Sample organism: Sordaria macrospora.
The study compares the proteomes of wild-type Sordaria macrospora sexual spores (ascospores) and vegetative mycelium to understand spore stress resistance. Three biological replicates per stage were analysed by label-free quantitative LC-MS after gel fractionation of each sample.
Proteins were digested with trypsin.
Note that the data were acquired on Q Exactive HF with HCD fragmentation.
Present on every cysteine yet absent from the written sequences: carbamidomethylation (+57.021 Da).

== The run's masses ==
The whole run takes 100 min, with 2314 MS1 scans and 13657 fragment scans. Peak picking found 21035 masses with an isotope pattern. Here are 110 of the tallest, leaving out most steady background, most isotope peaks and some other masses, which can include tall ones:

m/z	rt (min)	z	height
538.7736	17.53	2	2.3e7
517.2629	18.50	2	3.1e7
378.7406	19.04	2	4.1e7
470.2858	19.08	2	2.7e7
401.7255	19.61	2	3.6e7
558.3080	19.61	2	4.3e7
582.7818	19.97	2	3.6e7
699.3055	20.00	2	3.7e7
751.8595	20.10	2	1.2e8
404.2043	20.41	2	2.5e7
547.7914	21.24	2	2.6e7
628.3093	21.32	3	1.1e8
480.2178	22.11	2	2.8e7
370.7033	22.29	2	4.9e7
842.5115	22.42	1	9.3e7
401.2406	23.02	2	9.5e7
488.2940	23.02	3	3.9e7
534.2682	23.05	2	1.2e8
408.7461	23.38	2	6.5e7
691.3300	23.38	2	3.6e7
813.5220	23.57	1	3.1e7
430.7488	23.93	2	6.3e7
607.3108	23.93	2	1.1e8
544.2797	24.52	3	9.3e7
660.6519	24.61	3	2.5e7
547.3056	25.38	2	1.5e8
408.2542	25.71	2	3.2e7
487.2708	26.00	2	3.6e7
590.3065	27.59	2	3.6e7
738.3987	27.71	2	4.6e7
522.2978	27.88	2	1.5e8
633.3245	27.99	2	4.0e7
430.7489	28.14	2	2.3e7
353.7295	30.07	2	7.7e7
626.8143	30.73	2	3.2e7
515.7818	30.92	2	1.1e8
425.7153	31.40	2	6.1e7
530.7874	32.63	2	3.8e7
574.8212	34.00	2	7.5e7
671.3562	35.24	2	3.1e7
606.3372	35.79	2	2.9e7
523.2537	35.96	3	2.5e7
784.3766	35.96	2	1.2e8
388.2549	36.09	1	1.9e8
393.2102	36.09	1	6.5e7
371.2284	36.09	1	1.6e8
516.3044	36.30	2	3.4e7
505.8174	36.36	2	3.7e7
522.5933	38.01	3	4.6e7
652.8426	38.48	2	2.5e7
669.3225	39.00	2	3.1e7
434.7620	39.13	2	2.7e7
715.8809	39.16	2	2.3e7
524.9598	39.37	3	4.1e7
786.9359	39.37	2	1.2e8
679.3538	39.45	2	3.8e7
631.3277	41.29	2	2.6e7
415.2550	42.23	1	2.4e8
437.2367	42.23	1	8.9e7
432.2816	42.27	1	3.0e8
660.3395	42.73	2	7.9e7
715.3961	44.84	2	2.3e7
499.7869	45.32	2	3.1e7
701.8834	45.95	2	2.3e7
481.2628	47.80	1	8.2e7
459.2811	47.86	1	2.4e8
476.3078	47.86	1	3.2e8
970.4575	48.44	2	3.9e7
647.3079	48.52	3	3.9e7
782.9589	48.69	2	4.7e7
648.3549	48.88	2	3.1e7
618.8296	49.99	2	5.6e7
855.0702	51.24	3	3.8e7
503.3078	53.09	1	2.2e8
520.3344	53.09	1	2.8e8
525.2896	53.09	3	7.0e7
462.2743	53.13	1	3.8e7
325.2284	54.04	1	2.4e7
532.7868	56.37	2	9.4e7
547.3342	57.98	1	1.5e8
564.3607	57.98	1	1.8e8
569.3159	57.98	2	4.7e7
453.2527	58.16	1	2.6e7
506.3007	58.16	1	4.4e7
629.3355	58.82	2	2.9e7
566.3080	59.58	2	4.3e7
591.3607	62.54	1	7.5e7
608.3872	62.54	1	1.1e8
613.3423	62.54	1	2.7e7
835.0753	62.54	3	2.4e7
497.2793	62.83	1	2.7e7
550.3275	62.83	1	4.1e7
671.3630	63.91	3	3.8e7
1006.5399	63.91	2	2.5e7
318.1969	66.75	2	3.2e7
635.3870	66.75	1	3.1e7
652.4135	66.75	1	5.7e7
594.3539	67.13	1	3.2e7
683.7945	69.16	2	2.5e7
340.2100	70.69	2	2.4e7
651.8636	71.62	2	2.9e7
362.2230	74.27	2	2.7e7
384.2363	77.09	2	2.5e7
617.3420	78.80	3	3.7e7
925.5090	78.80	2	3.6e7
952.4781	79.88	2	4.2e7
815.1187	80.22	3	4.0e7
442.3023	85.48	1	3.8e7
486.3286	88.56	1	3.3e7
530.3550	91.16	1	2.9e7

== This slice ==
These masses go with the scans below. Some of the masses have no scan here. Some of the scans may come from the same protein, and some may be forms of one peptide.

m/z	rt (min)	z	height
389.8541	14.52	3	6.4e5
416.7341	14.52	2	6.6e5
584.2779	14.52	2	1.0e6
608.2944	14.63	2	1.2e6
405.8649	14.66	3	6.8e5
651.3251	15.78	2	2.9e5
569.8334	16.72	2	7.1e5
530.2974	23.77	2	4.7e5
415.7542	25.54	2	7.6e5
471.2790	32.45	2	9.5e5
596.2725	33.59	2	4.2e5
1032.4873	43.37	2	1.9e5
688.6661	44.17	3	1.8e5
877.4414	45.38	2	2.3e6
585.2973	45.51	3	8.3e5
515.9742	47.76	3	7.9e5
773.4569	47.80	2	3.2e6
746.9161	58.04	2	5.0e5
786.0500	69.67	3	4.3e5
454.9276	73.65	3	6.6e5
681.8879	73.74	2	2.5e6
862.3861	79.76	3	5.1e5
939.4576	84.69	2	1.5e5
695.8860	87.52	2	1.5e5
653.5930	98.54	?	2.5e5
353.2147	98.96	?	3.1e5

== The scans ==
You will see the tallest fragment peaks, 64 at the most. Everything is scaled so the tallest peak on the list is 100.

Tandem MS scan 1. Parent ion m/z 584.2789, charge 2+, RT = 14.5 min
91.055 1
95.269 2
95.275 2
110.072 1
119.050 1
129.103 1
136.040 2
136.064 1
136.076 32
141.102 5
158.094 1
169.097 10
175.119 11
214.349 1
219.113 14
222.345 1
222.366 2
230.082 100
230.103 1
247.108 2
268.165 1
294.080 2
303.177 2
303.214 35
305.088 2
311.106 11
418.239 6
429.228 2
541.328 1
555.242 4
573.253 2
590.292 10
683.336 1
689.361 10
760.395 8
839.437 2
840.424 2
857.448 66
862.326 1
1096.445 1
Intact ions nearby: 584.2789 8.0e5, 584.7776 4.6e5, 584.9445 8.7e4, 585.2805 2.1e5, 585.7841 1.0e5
Putative IDs: {"YM[Oxidation]PAVGDDKR": "99%"}
Protein: inositol-3-phosphate synthase (SMACR_06543, A0A8S8ZXD5)
Annotated peaks: y1 at 175.119, y2 at 303.214, y3 at 418.239, y5 at 590.292, y6 at 689.361, y7 at 760.395, y8 at 857.448, y8++ at 429.228, b2 at 311.106, y1-NH3 at 158.094, y8-H2O at 839.437, y8-NH3 at 840.424, b2-CH4SO at 247.108, internal PA-CO at 141.102, internal PA at 169.097, internal PAV at 268.165, internal PAVGDD at 555.242, immonium Y at 136.076

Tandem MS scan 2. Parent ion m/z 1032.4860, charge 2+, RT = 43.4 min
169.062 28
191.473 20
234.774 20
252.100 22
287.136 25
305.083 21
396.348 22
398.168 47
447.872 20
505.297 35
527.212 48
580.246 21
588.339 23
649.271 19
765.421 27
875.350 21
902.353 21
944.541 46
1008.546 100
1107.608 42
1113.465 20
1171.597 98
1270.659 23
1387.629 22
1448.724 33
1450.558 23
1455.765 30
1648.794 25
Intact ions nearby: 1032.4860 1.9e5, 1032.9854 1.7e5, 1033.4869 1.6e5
Putative IDs: {"EGTQEANYYGSVIM[Oxidation]GSTIK": "90%"}
Protein: inositol-3-phosphate synthase (SMACR_06543, A0A8S8ZXD5)
Annotated peaks: y5 at 505.297, y7 at 765.421, y10 at 1008.546, y11 at 1171.597, y13 at 1448.724, y15 at 1648.794, b10 at 1113.465, y6-CH4SO at 588.339, y10-CH4SO at 944.541, y11-CH4SO at 1107.608, y14-CH4SO at 1455.765, b2-H2O at 169.062, b4-H2O at 398.168, b5-H2O at 527.212, b8-H2O at 875.350, internal GTQ at 287.136

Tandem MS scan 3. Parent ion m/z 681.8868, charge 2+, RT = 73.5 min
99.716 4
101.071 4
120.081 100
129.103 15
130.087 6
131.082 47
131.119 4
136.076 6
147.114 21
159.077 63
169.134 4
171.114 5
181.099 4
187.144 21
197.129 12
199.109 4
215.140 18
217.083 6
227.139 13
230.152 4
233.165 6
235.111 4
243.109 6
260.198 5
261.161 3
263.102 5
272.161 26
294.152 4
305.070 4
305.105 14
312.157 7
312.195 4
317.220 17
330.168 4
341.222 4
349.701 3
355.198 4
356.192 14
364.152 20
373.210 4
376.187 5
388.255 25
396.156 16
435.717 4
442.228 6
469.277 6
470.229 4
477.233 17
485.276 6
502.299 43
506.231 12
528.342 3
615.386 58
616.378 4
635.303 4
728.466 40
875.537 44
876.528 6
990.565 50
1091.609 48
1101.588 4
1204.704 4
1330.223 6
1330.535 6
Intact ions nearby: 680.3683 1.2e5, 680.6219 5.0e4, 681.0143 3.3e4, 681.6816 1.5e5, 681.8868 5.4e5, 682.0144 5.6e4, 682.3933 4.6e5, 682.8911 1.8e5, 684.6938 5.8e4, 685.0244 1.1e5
Putative IDs: {"SALTDFLINAGIK": "99%"}
Protein: inositol-3-phosphate synthase (SMACR_06543, A0A8S8ZXD5)
Annotated peaks: y1 at 147.114, y2 at 260.198, y3 at 317.220, y4 at 388.255, y5 at 502.299, y6 at 615.386, y7 at 728.466, y8 at 875.537, y9 at 990.565, y10 at 1091.609, y11 at 1204.704, b2 at 159.077, b3 at 272.161, b4 at 373.210, b6 at 635.303, y1-H2O at 129.103, y1-NH3 at 130.087, y5-NH3 at 485.276, b4-H2O at 355.198, b5-H2O at 470.229, a2 at 131.082, internal GI at 171.114, internal LT-CO at 187.144, internal LT-H2O at 197.129, internal LT at 215.140, internal TD at 217.083, internal FL-CO at 233.165, internal DF-CO at 235.111, internal NAG at 243.109, internal FL at 261.161, internal DF at 263.102, internal LTD-H2O at 312.157, internal LTD at 330.168, internal LIN at 341.222, internal INAG at 356.192, internal TDF at 364.152, internal DFL at 376.187, internal LTDF at 477.233, immonium F at 120.081

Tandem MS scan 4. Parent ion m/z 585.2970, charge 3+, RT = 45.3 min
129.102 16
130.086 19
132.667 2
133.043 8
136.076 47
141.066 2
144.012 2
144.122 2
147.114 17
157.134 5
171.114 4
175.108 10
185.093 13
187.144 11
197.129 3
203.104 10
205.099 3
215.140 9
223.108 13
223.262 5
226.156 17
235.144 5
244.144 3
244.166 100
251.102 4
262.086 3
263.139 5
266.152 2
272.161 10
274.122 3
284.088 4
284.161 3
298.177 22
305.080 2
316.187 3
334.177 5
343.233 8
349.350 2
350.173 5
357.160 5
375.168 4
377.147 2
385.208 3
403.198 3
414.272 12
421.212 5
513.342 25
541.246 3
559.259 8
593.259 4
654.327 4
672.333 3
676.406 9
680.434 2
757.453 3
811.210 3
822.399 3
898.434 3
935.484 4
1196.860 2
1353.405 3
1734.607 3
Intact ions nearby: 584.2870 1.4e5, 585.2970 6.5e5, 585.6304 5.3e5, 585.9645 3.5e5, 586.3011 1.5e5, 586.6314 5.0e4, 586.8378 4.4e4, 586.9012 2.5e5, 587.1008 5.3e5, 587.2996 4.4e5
Putative IDs: {"TTLCTLEGDSYVAVPK": "99%"}
Protein: inositol-3-phosphate synthase (SMACR_06543, A0A8S8ZXD5)
Annotated peaks: y1 at 147.114, y2 at 244.166, y3 at 343.233, y4 at 414.272, y5 at 513.342, y6 at 676.406, y9 at 935.484, b2 at 203.104, b3 at 316.187, y1-H2O at 129.102, y1-NH3 at 130.086, y2-H2O at 226.156, b2-H2O at 185.093, b3-H2O at 298.177, b5-H2O at 559.259, b6-H2O at 672.333, a2 at 175.108, internal VA at 171.114, internal TL-CO at 187.144, internal VP at 197.129, internal TL at 215.140, internal SY-CO at 223.108, internal YV-CO at 235.144, internal SY at 251.102, internal CT at 262.086, internal YV at 263.139, internal LC at 274.122, internal YVA at 334.177, internal SYV at 350.173, internal TLC-H2O at 357.160, internal TLC at 375.168, internal SYVA at 421.212, immonium C(cam) at 133.043, immonium Y at 136.076

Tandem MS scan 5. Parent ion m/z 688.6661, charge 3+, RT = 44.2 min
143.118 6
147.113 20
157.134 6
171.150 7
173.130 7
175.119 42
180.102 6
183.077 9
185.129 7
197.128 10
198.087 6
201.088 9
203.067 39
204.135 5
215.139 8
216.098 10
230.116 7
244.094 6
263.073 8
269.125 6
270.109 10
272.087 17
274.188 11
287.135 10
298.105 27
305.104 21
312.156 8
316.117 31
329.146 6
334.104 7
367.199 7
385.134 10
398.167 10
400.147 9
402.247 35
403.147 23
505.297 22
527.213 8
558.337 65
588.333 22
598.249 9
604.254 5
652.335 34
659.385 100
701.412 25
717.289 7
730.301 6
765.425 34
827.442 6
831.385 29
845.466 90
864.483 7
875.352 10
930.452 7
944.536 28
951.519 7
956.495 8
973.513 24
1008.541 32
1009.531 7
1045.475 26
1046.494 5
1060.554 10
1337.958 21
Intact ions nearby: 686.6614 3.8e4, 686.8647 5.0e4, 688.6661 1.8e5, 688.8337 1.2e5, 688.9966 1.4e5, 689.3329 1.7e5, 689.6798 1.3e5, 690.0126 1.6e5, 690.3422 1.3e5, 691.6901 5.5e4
Same neutral mass as scan 2, at another charge. Shared peaks include scan 2's y5, y7 and y10.
Putative IDs: {"EGTQEANYYGSVIM[Oxidation]GSTIK": "90%"}
Protein: inositol-3-phosphate synthase (SMACR_06543, A0A8S8ZXD5)
Annotated peaks: y1 at 147.113, y5 at 505.297, y6 at 652.335, y7 at 765.425, y8 at 864.483, y9 at 951.519, y10 at 1008.541, b7 at 730.301, y6-CH4SO at 588.333, y10-CH4SO at 944.536, y17-H2O++ at 930.452, b3-H2O at 270.109, b4-H2O at 398.167, b5-H2O at 527.213, b6-H2O at 598.249, b8-H2O at 875.352

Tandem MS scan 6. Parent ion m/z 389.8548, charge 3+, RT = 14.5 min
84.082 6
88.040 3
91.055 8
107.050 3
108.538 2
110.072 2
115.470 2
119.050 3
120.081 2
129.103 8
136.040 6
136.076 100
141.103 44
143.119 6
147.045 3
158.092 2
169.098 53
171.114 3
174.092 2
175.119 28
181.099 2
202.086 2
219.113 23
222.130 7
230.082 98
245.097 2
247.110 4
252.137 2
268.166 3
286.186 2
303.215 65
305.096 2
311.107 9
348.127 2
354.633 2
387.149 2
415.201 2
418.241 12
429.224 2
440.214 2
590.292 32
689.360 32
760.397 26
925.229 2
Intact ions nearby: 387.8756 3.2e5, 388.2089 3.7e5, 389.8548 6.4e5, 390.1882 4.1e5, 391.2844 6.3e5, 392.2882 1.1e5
Same neutral mass as scan 1, at another charge and at about the same time. The peaks in common include scan 1's b2, y1, y2, y3, y5, y6, y7 and y8++.
Putative IDs: {"YM[Oxidation]PAVGDDKR": "99%"}
Protein: inositol-3-phosphate synthase (SMACR_06543, A0A8S8ZXD5)
Annotated peaks: y1 at 175.119, y2 at 303.215, y3 at 418.241, y5 at 590.292, y6 at 689.360, y7 at 760.397, y8++ at 429.224, b2 at 311.107, y1-NH3 at 158.092, y2-NH3 at 286.186, b2-CH4SO at 247.110, b4-CH4SO at 415.201, internal PA-CO at 141.103, internal AV-CO at 143.119, internal PA at 169.098, internal AV at 171.114, internal M[Oxidation]P at 245.097, internal PAV at 268.166, internal VGDD at 387.149, internal PAVGD at 440.214, immonium K-NH3 at 84.082, immonium D at 88.040, immonium Y at 136.076

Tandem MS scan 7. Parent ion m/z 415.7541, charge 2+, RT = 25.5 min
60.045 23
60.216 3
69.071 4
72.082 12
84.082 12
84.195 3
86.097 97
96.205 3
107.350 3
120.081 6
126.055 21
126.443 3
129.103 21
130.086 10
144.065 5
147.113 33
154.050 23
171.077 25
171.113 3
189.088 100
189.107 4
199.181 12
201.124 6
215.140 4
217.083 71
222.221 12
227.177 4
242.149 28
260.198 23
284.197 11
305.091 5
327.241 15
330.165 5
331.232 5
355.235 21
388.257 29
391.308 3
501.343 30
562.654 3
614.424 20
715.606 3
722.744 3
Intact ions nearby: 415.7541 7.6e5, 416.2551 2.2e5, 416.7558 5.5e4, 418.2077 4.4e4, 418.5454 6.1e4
Putative IDs: {"SEILGAIK": "99%"}
Protein: MHD domain-containing protein (SMACR_05058, A0A8S8ZRV0)
Annotated peaks: y1 at 147.113, y2 at 260.198, y3 at 331.232, y4 at 388.257, y5 at 501.343, y6 at 614.424, b2 at 217.083, b3 at 330.165, y1-H2O at 129.103, y1-NH3 at 130.086, a1 at 60.045, a2 at 189.088, internal LG at 171.113, internal IL-CO at 199.181, internal IL at 227.177, internal LGA at 242.149, internal ILG at 284.197, internal ILGA at 355.235, immonium K-NH3 at 84.082, immonium L/I at 86.097

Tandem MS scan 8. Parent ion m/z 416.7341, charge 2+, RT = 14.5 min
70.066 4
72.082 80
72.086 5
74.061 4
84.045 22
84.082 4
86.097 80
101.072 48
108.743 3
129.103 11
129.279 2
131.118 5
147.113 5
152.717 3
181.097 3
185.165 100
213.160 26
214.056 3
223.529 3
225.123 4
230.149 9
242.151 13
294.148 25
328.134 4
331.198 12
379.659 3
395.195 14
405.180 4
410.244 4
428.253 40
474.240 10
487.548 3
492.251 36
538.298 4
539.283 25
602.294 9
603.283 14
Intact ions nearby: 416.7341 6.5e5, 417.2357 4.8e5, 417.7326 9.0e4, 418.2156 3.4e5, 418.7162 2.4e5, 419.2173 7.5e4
Putative IDs: {"VLQPTM[Oxidation]K": "99%"}
Protein: inositol-3-phosphate synthase (SMACR_06543, A0A8S8ZXD5)
Annotated peaks: y1 at 147.113, y2 at 294.148, y3 at 395.195, y4 at 492.251, b2 at 213.160, y1-H2O at 129.103, y2-CH4SO at 230.149, y3-CH4SO at 331.198, y4-CH4SO at 428.253, y4-H2O at 474.240, y5-H2O at 602.294, y5-NH3 at 603.283, a2 at 185.165, internal LQ at 242.151, immonium P at 70.066, immonium V at 72.082, immonium T at 74.061, immonium Q-NH3 at 84.045, immonium K-NH3 at 84.082, immonium L/I at 86.097, immonium Q at 101.072

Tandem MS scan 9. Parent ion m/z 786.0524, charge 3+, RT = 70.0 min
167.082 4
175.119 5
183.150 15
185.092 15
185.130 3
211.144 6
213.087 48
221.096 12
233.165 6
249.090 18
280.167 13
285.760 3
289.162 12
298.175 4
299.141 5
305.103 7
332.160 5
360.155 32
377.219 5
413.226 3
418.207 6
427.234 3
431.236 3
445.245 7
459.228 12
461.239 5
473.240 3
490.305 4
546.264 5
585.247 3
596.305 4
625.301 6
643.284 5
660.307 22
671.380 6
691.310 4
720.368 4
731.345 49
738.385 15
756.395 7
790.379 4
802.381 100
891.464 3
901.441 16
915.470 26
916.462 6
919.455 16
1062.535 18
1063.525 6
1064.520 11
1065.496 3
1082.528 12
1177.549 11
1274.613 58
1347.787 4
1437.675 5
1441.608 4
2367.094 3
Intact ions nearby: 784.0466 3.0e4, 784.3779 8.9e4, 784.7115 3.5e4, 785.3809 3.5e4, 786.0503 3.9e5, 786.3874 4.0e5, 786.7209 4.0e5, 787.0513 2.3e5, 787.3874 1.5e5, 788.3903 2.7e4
Putative IDs: {"M[Oxidation]TPLPSIYYPDFIAANQENR": "99%"}
Protein: inositol-3-phosphate synthase (SMACR_06543, A0A8S8ZXD5)
Annotated peaks: y1 at 175.119, y2 at 289.162, y3 at 418.207, y4 at 546.264, y5 at 660.307, y6 at 731.345, y7 at 802.381, y8 at 915.470, y9 at 1062.535, y10 at 1177.549, y11 at 1274.613, y12 at 1437.675, b2 at 249.090, b4 at 459.228, b7 at 756.395, b8 at 919.455, b9 at 1082.528, y5-NH3 at 643.284, b2-CH4SO at 185.092, b6-H2O at 625.301, b7-H2O at 738.385, b8-H2O at 901.441, b9-H2O at 1064.520, a2 at 221.096, a4 at 431.236, a8 at 891.464, internal PL-CO at 183.150, internal IA at 185.130, internal PL at 211.144, internal PD at 213.087, internal LPS-H2O at 280.167, internal LPS at 298.175, internal PDF at 360.155, internal PSIY at 461.239, internal PDFI at 473.240, internal PLPSIY at 671.380

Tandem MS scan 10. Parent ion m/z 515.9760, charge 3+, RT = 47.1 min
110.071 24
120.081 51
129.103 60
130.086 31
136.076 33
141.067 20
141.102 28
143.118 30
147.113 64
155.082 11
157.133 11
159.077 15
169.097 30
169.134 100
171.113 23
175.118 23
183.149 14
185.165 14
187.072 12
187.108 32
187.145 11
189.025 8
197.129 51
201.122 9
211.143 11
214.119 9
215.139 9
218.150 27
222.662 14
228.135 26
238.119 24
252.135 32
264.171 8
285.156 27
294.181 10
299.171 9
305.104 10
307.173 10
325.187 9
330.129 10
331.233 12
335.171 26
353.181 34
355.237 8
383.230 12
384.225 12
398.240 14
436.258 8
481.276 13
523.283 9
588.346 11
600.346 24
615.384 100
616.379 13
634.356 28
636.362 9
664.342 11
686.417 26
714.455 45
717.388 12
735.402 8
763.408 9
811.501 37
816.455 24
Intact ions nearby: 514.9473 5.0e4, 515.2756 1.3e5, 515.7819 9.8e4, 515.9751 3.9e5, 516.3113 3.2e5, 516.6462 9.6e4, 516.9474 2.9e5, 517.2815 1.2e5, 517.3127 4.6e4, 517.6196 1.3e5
Putative IDs: {"APLTPPGTPVVNALAK": "99%"}
Protein: inositol-3-phosphate synthase (SMACR_06543, A0A8S8ZXD5)
Annotated peaks: y1 at 147.113, y2 at 218.150, y3 at 331.233, y6 at 615.384, y7 at 714.455, y8 at 811.501, b2 at 169.097, b4 at 383.230, b7 at 634.356, b8 at 735.402, y1-H2O at 129.103, y1-NH3 at 130.086, y2-NH3 at 201.122, b3-H2O at 264.171, b8-H2O at 717.388, a2 at 141.102, internal PPG at 252.135, internal VNA at 285.156, internal NAL at 299.171, internal TPPG at 353.181, internal VVNA at 384.225, internal VNAL at 398.240, internal PVVNA at 481.276

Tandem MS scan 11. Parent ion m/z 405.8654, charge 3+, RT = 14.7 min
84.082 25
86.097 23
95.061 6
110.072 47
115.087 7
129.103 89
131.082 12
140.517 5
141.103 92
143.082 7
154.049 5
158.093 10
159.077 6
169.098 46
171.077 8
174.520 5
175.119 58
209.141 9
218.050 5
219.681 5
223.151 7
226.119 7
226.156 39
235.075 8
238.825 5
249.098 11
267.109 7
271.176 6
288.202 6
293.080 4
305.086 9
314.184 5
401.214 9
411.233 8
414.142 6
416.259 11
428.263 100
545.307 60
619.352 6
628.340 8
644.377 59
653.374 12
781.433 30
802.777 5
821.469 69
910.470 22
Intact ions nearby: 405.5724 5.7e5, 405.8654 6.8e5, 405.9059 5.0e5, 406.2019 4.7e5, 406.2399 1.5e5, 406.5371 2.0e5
Putative IDs: {"ASM[Oxidation]EHVEQIR": "99%"}
Protein: inositol-3-phosphate synthase (SMACR_06543, A0A8S8ZXD5)
Annotated peaks: y1 at 175.119, y2 at 288.202, y3 at 416.259, y4 at 545.307, y5 at 644.377, y6 at 781.433, y7 at 910.470, b2 at 159.077, y1-NH3 at 158.093, y2-NH3 at 271.176, a2 at 131.082, internal M[Oxidation]EH at 414.142, immonium L/I at 86.097, immonium H at 110.072

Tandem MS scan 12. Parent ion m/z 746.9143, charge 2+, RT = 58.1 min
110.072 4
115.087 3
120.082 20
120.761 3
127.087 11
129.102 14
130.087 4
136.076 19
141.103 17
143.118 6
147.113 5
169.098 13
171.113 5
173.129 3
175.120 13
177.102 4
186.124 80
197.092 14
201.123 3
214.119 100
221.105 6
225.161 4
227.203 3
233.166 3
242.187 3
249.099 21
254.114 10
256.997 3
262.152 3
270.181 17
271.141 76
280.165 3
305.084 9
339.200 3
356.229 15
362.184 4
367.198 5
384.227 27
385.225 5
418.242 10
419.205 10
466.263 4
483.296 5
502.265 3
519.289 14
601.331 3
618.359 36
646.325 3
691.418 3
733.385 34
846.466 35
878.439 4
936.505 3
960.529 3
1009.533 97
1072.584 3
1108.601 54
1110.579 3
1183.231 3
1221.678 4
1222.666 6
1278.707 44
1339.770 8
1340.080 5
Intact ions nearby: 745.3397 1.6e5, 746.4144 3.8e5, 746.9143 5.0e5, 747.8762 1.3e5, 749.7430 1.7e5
Putative IDs: unknown

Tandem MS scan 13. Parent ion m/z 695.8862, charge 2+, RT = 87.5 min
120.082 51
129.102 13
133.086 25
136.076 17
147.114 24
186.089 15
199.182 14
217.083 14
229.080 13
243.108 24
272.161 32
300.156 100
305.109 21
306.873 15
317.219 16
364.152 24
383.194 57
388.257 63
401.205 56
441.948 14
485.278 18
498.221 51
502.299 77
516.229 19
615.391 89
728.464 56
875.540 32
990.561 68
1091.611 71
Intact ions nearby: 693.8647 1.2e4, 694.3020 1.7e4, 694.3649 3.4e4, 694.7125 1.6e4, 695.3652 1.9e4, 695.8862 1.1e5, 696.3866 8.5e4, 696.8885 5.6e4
Relative to scan 3, this peptide measures about 28.00 Da heavier. Recurring here: scan 3's y3, y4, y5, y6, y7, y8, y9 and y10. Shifted by that mass: that scan's b3 to 300.156, b4 to 401.205.
Putative IDs: {"[Formyl]-SALTDFLINAGIK": "90%"}
Protein: inositol-3-phosphate synthase (SMACR_06543, A0A8S8ZXD5)
Annotated peaks: y1 at 147.114, y3 at 317.219, y4 at 388.257, y5 at 502.299, y6 at 615.391, y7 at 728.464, y8 at 875.540, y9 at 990.561, y10 at 1091.611, b3 at 300.156, b4 at 401.205, b5 at 516.229, y1-H2O at 129.102, y5-NH3 at 485.278, b4-H2O at 383.194, b5-H2O at 498.221, a3 at 272.161, internal NA at 186.089, internal TD at 217.083, internal NAG at 243.108, internal TDF at 364.152, immonium F at 120.082

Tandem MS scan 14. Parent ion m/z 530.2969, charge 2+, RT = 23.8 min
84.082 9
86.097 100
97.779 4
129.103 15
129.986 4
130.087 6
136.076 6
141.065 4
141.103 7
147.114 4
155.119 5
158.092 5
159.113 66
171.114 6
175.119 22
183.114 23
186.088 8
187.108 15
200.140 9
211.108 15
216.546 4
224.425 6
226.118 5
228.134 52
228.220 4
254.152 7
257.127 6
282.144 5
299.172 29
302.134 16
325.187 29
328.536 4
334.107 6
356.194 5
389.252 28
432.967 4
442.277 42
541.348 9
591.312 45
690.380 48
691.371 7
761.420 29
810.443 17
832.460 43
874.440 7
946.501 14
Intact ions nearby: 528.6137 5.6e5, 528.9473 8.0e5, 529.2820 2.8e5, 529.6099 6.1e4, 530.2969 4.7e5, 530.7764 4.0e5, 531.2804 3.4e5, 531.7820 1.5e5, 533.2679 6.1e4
Putative IDs: {"INAAVSDLTR": "99%"}
Protein: Signal recognition particle 54 kDa protein (SMACR_05070, A0A8S8ZRL2)
Annotated peaks: y1 at 175.119, y3 at 389.252, y5 at 591.312, y6 at 690.380, y7 at 761.420, y8 at 832.460, y9 at 946.501, b2 at 228.134, b3 at 299.172, y1-NH3 at 158.092, b2-NH3 at 211.108, b3-NH3 at 282.144, a2 at 200.140, internal VS-CO at 159.113, internal AV at 171.114, internal NA at 186.088, internal VS at 187.108, internal NAA at 257.127, internal VSD at 302.134, internal NAAV at 356.194, immonium L/I at 86.097

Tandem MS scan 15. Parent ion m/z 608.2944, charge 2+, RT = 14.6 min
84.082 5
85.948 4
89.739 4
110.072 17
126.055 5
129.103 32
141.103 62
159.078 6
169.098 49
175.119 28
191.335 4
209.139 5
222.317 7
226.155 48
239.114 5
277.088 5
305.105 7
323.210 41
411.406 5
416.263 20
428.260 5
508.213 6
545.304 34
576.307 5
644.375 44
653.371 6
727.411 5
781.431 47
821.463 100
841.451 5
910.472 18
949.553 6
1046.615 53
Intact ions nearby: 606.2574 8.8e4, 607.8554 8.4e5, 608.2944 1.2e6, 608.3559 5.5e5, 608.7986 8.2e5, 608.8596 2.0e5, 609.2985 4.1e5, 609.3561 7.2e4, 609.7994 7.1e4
The same neutral mass as scan 11, in a different charge state and at about the same time. Shared peaks include scan 11's b2, y1, y3, y4, y5, y6 and y7.
Putative IDs: {"ASM[Oxidation]EHVEQIR": "99%"}
Protein: inositol-3-phosphate synthase (SMACR_06543, A0A8S8ZXD5)
Annotated peaks: y1 at 175.119, y3 at 416.263, y4 at 545.304, y5 at 644.375, y6 at 781.431, y7 at 910.472, b2 at 159.078, b5-CH4SO at 508.213, immonium H at 110.072
Further peaks fit a co-eluting peptide: APPKPAPQPGVR/2 at m/z 607.86, with b2 at 169.098, y4 at 428.260, y6 at 653.371, y8 at 821.463, y9 at 949.553, y10 at 1046.615

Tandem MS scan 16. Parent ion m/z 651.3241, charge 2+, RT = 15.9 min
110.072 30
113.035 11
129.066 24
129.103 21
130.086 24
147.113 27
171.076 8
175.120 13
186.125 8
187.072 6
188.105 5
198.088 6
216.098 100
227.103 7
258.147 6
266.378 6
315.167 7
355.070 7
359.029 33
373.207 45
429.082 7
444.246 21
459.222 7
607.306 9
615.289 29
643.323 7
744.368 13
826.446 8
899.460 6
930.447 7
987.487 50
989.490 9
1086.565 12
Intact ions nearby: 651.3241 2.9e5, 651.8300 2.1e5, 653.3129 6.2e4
Putative IDs: {"TNVGSVHYAPEK": "90%"}
Protein: MHD domain-containing protein (SMACR_05058, A0A8S8ZRV0)
Annotated peaks: y1 at 147.113, y3 at 373.207, y4 at 444.246, y5 at 607.306, y6 at 744.368, y9 at 987.487, y10 at 1086.565, b2 at 216.098, b3 at 315.167, b5 at 459.222, y1-H2O at 129.103, y1-NH3 at 130.086, y2-H2O at 258.147, b2-H2O at 198.088, a2 at 188.105, internal PE at 227.103, immonium H at 110.072

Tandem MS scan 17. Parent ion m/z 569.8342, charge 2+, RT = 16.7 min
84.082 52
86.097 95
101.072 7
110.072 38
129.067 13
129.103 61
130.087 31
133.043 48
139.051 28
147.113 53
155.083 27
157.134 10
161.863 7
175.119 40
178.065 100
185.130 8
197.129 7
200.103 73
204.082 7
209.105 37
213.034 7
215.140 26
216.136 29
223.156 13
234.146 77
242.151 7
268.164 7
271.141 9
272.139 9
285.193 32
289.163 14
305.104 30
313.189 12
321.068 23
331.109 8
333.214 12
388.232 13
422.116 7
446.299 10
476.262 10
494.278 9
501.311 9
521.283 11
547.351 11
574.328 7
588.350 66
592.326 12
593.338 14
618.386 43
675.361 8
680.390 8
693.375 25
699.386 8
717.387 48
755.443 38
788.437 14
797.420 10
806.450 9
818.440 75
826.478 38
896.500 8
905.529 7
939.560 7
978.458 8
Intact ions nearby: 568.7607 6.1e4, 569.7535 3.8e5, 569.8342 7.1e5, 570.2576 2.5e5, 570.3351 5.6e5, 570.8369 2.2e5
Putative IDs: {"AGAIAHATLVSK": "99%"}
Protein: Dienelactone hydrolase domain-containing protein (SMACR_06577, A0A8S8ZXI1)
Annotated peaks: y1 at 147.113, y2 at 234.146, y3 at 333.214, y4 at 446.299, y5 at 547.351, y6 at 618.386, y7 at 755.443, y8 at 826.478, y9 at 939.560, b2 at 129.067, b3 at 200.103, b4 at 313.189, b6 at 521.283, b7 at 592.326, b8 at 693.375, b9 at 806.450, b10 at 905.529, y1-H2O at 129.103, y1-NH3 at 130.087, y2-H2O at 216.136, b8-H2O at 675.361, b9-H2O at 788.437, a2 at 101.072, a4 at 285.193, internal AI-CO at 157.134, internal AI at 185.130, internal TL-H2O at 197.129, internal AH at 209.105, internal TL at 215.140, internal GAI at 242.151, immonium K-NH3 at 84.082, immonium L/I at 86.097, immonium H at 110.072

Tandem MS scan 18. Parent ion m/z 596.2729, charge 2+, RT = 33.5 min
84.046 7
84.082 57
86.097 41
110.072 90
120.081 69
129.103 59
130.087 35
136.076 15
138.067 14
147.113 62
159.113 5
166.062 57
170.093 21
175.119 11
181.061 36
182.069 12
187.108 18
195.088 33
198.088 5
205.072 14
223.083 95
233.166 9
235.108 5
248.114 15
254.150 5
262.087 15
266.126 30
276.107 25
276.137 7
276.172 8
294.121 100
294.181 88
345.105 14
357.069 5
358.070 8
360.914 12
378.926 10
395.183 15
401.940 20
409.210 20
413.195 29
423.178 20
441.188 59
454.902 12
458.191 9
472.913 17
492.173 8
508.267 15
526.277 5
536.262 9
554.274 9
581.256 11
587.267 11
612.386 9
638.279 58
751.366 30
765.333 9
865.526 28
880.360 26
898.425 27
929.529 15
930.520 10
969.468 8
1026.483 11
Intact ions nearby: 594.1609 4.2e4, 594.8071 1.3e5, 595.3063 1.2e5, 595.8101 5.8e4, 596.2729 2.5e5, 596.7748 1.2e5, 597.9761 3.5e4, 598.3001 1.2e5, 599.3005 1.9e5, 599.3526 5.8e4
Putative IDs: {"[Formyl]-HGAFIGGDDFK": "90%"}
Protein: inositol-3-phosphate synthase (SMACR_06543, A0A8S8ZXD5)
Annotated peaks: y1 at 147.113, y2 at 294.181, y3 at 409.210, y5 at 581.256, y6 at 638.279, y7 at 751.366, y8 at 898.425, y9 at 969.468, y10 at 1026.483, b1 at 166.062, b2 at 223.083, b3 at 294.121, b4 at 441.188, b5 at 554.274, y1-H2O at 129.103, y1-NH3 at 130.087, y2-H2O at 276.172, b2-H2O at 205.072, b3-H2O at 276.107, b4-H2O at 423.178, b5-H2O at 536.262, b8-H2O at 765.333, b9-H2O at 880.360, a1 at 138.067, a2 at 195.088, a3 at 266.126, a4 at 413.195, a5 at 526.277, precursor-H2O++ at 587.267, internal GAF at 276.137, internal GGDD at 345.105, immonium K-NH3 at 84.082, immonium L/I at 86.097, immonium H at 110.072, immonium F at 120.081

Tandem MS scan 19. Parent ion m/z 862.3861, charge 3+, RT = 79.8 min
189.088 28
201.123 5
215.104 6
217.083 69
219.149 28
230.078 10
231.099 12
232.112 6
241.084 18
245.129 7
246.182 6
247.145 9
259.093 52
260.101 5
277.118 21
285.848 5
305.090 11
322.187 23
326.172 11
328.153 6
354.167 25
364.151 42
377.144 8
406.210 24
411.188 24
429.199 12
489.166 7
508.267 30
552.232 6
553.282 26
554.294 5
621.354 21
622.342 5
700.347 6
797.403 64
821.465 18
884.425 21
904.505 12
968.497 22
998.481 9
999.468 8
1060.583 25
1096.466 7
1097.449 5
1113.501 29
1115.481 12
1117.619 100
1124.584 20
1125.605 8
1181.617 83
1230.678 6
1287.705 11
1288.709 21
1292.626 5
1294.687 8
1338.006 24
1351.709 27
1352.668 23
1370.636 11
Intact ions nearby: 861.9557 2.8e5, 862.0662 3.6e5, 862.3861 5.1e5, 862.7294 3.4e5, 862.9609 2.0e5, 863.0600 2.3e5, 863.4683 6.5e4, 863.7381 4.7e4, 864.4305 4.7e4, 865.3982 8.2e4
Putative IDs: unidentified

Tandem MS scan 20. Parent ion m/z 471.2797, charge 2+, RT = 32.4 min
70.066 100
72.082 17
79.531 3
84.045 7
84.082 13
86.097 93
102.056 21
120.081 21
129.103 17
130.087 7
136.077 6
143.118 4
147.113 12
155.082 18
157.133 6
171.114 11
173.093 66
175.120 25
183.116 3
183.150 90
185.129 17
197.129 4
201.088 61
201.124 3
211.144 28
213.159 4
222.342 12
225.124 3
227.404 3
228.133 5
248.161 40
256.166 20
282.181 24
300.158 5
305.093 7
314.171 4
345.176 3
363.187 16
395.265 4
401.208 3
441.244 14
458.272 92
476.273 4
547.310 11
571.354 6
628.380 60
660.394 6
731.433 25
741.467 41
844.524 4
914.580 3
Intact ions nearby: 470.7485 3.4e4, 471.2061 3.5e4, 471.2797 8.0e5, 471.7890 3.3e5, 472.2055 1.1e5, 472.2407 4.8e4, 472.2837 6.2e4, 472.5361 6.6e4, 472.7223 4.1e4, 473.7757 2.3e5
Putative IDs: {"AELGLPSVR": "90%"}
Protein: MHD domain-containing protein (SMACR_05058, A0A8S8ZRV0)
Annotated peaks: y1 at 175.120, y4 at 458.272, y5 at 571.354, y6 at 628.380, y7 at 741.467, b2 at 201.088, b3 at 314.171, y4-NH3 at 441.244, a2 at 173.093, internal LG-CO at 143.118, internal LG at 171.114, internal LP-CO at 183.150, internal LP at 211.144, internal ELG at 300.158, immonium P at 70.066, immonium V at 72.082, immonium E-H2O at 84.045, immonium L/I at 86.097, immonium E at 102.056

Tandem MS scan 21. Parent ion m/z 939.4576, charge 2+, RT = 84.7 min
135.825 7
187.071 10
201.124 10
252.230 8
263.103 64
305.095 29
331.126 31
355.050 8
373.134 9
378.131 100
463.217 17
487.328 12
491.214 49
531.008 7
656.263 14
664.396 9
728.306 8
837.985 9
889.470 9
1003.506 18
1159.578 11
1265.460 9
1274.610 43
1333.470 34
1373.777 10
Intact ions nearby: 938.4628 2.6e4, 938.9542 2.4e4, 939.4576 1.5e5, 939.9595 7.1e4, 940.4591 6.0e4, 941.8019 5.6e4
Putative IDs: {"[Formyl]-YADLIDGVNDTADNLLK": "90%"}
Protein: inositol-3-phosphate synthase (SMACR_06543, A0A8S8ZXD5)
Annotated peaks: y4 at 487.328, y8 at 889.470, y9 at 1003.506, y11 at 1159.578, y12 at 1274.610, b2 at 263.103, b3 at 378.131, b4 at 491.214, a4 at 463.217, internal AD at 187.071, internal NDT at 331.126

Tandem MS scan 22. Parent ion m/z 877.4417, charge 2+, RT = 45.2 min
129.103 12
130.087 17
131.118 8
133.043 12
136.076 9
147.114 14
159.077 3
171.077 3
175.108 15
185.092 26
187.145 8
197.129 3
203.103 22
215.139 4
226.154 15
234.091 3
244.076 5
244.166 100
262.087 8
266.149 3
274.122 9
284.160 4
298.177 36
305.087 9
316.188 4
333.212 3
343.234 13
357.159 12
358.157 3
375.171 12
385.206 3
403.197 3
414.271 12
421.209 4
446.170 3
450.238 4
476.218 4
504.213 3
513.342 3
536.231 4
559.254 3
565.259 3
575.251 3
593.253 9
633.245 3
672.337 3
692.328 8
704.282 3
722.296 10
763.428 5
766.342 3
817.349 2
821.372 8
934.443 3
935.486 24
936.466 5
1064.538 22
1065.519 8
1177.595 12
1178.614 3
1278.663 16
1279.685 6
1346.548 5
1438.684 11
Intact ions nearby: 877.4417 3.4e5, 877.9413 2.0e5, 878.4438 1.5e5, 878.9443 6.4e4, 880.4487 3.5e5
Same neutral mass as scan 4, at another charge and at about the same time. Recurring here: scan 4's b2, b3, y1, y2, y3, y4, y5 and y9.
Putative IDs: {"TTLCTLEGDSYVAVPK": "99%"}
Protein: inositol-3-phosphate synthase (SMACR_06543, A0A8S8ZXD5)
Annotated peaks: y1 at 147.114, y2 at 244.166, y3 at 343.234, y4 at 414.271, y5 at 513.342, y7 at 763.428, y9 at 935.486, y10 at 1064.538, y11 at 1177.595, y12 at 1278.663, y13 at 1438.684, b2 at 203.103, b3 at 316.188, b4 at 476.218, y1-H2O at 129.103, y1-NH3 at 130.087, y2-H2O at 226.154, b2-H2O at 185.092, b3-H2O at 298.177, b5-H2O at 559.254, b6-H2O at 672.337, a2 at 175.108, internal TL-CO at 187.145, internal VP at 197.129, internal TL at 215.139, internal CT-CO at 234.091, internal CT-H2O at 244.076, internal CT at 262.087, internal LC at 274.122, internal TLC-H2O at 357.159, internal TLC at 375.171, internal SYVA at 421.209, internal CTLE at 504.213, immonium C(cam) at 133.043, immonium Y at 136.076

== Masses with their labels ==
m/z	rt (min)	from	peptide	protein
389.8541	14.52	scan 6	YM[Oxidation]PAVGDDKR	inositol-3-phosphate synthase (A0A8S8ZXD5)
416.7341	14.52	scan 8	VLQPTM[Oxidation]K	inositol-3-phosphate synthase (A0A8S8ZXD5)
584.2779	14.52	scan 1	YM[Oxidation]PAVGDDKR	inositol-3-phosphate synthase (A0A8S8ZXD5)
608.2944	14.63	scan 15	ASM[Oxidation]EHVEQIR	inositol-3-phosphate synthase (A0A8S8ZXD5)
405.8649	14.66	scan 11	ASM[Oxidation]EHVEQIR	inositol-3-phosphate synthase (A0A8S8ZXD5)
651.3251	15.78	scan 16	TNVGSVHYAPEK	MHD domain-containing protein (A0A8S8ZRV0)
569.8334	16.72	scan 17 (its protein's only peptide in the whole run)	AGAIAHATLVSK	Dienelactone hydrolase domain-containing protein (A0A8S8ZXI1) (rests on one peptide)
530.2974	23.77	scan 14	INAAVSDLTR	Signal recognition particle 54 kDa protein (A0A8S8ZRL2)
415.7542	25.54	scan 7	SEILGAIK	MHD domain-containing protein (A0A8S8ZRV0)
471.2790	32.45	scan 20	AELGLPSVR	MHD domain-containing protein (A0A8S8ZRV0)
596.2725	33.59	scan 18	[Formyl]-HGAFIGGDDFK	inositol-3-phosphate synthase (A0A8S8ZXD5)
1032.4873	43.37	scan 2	EGTQEANYYGSVIM[Oxidation]GSTIK	inositol-3-phosphate synthase (A0A8S8ZXD5)
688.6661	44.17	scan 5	EGTQEANYYGSVIM[Oxidation]GSTIK	inositol-3-phosphate synthase (A0A8S8ZXD5)
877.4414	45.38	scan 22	TTLCTLEGDSYVAVPK	inositol-3-phosphate synthase (A0A8S8ZXD5)
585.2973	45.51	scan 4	TTLCTLEGDSYVAVPK	inositol-3-phosphate synthase (A0A8S8ZXD5)
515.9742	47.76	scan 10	APLTPPGTPVVNALAK	inositol-3-phosphate synthase (A0A8S8ZXD5)
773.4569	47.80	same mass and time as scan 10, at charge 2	APLTPPGTPVVNALAK	inositol-3-phosphate synthase (A0A8S8ZXD5)
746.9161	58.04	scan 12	unknown	-
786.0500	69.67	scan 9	M[Oxidation]TPLPSIYYPDFIAANQENR	inositol-3-phosphate synthase (A0A8S8ZXD5)
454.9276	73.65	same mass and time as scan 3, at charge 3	SALTDFLINAGIK	inositol-3-phosphate synthase (A0A8S8ZXD5)
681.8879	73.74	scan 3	SALTDFLINAGIK	inositol-3-phosphate synthase (A0A8S8ZXD5)
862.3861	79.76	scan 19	unknown	-
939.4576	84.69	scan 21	[Formyl]-YADLIDGVNDTADNLLK	inositol-3-phosphate synthase (A0A8S8ZXD5)
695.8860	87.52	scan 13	[Formyl]-SALTDFLINAGIK	inositol-3-phosphate synthase (A0A8S8ZXD5)
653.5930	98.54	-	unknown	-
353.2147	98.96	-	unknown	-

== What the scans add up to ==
- Scans 1, 2, 3, 4, 5, 6, 8, 9, 10, 11, 13, 15, 18, 21 and 22: 10 peptides of inositol-3-phosphate synthase (SMACR_06543, A0A8S8ZXD5). These scans cover residues 50-65, 112-130, 177-183, 193-212, 222-231, 257-273, 319-329, 337-349, 409-418 and 495-510 of its 538 residues.
- Scans 7, 16 and 20: 3 peptides of MHD domain-containing protein (SMACR_05058, A0A8S8ZRV0). These scans cover residues 191-198, 327-338 and 358-366 of its 448 residues.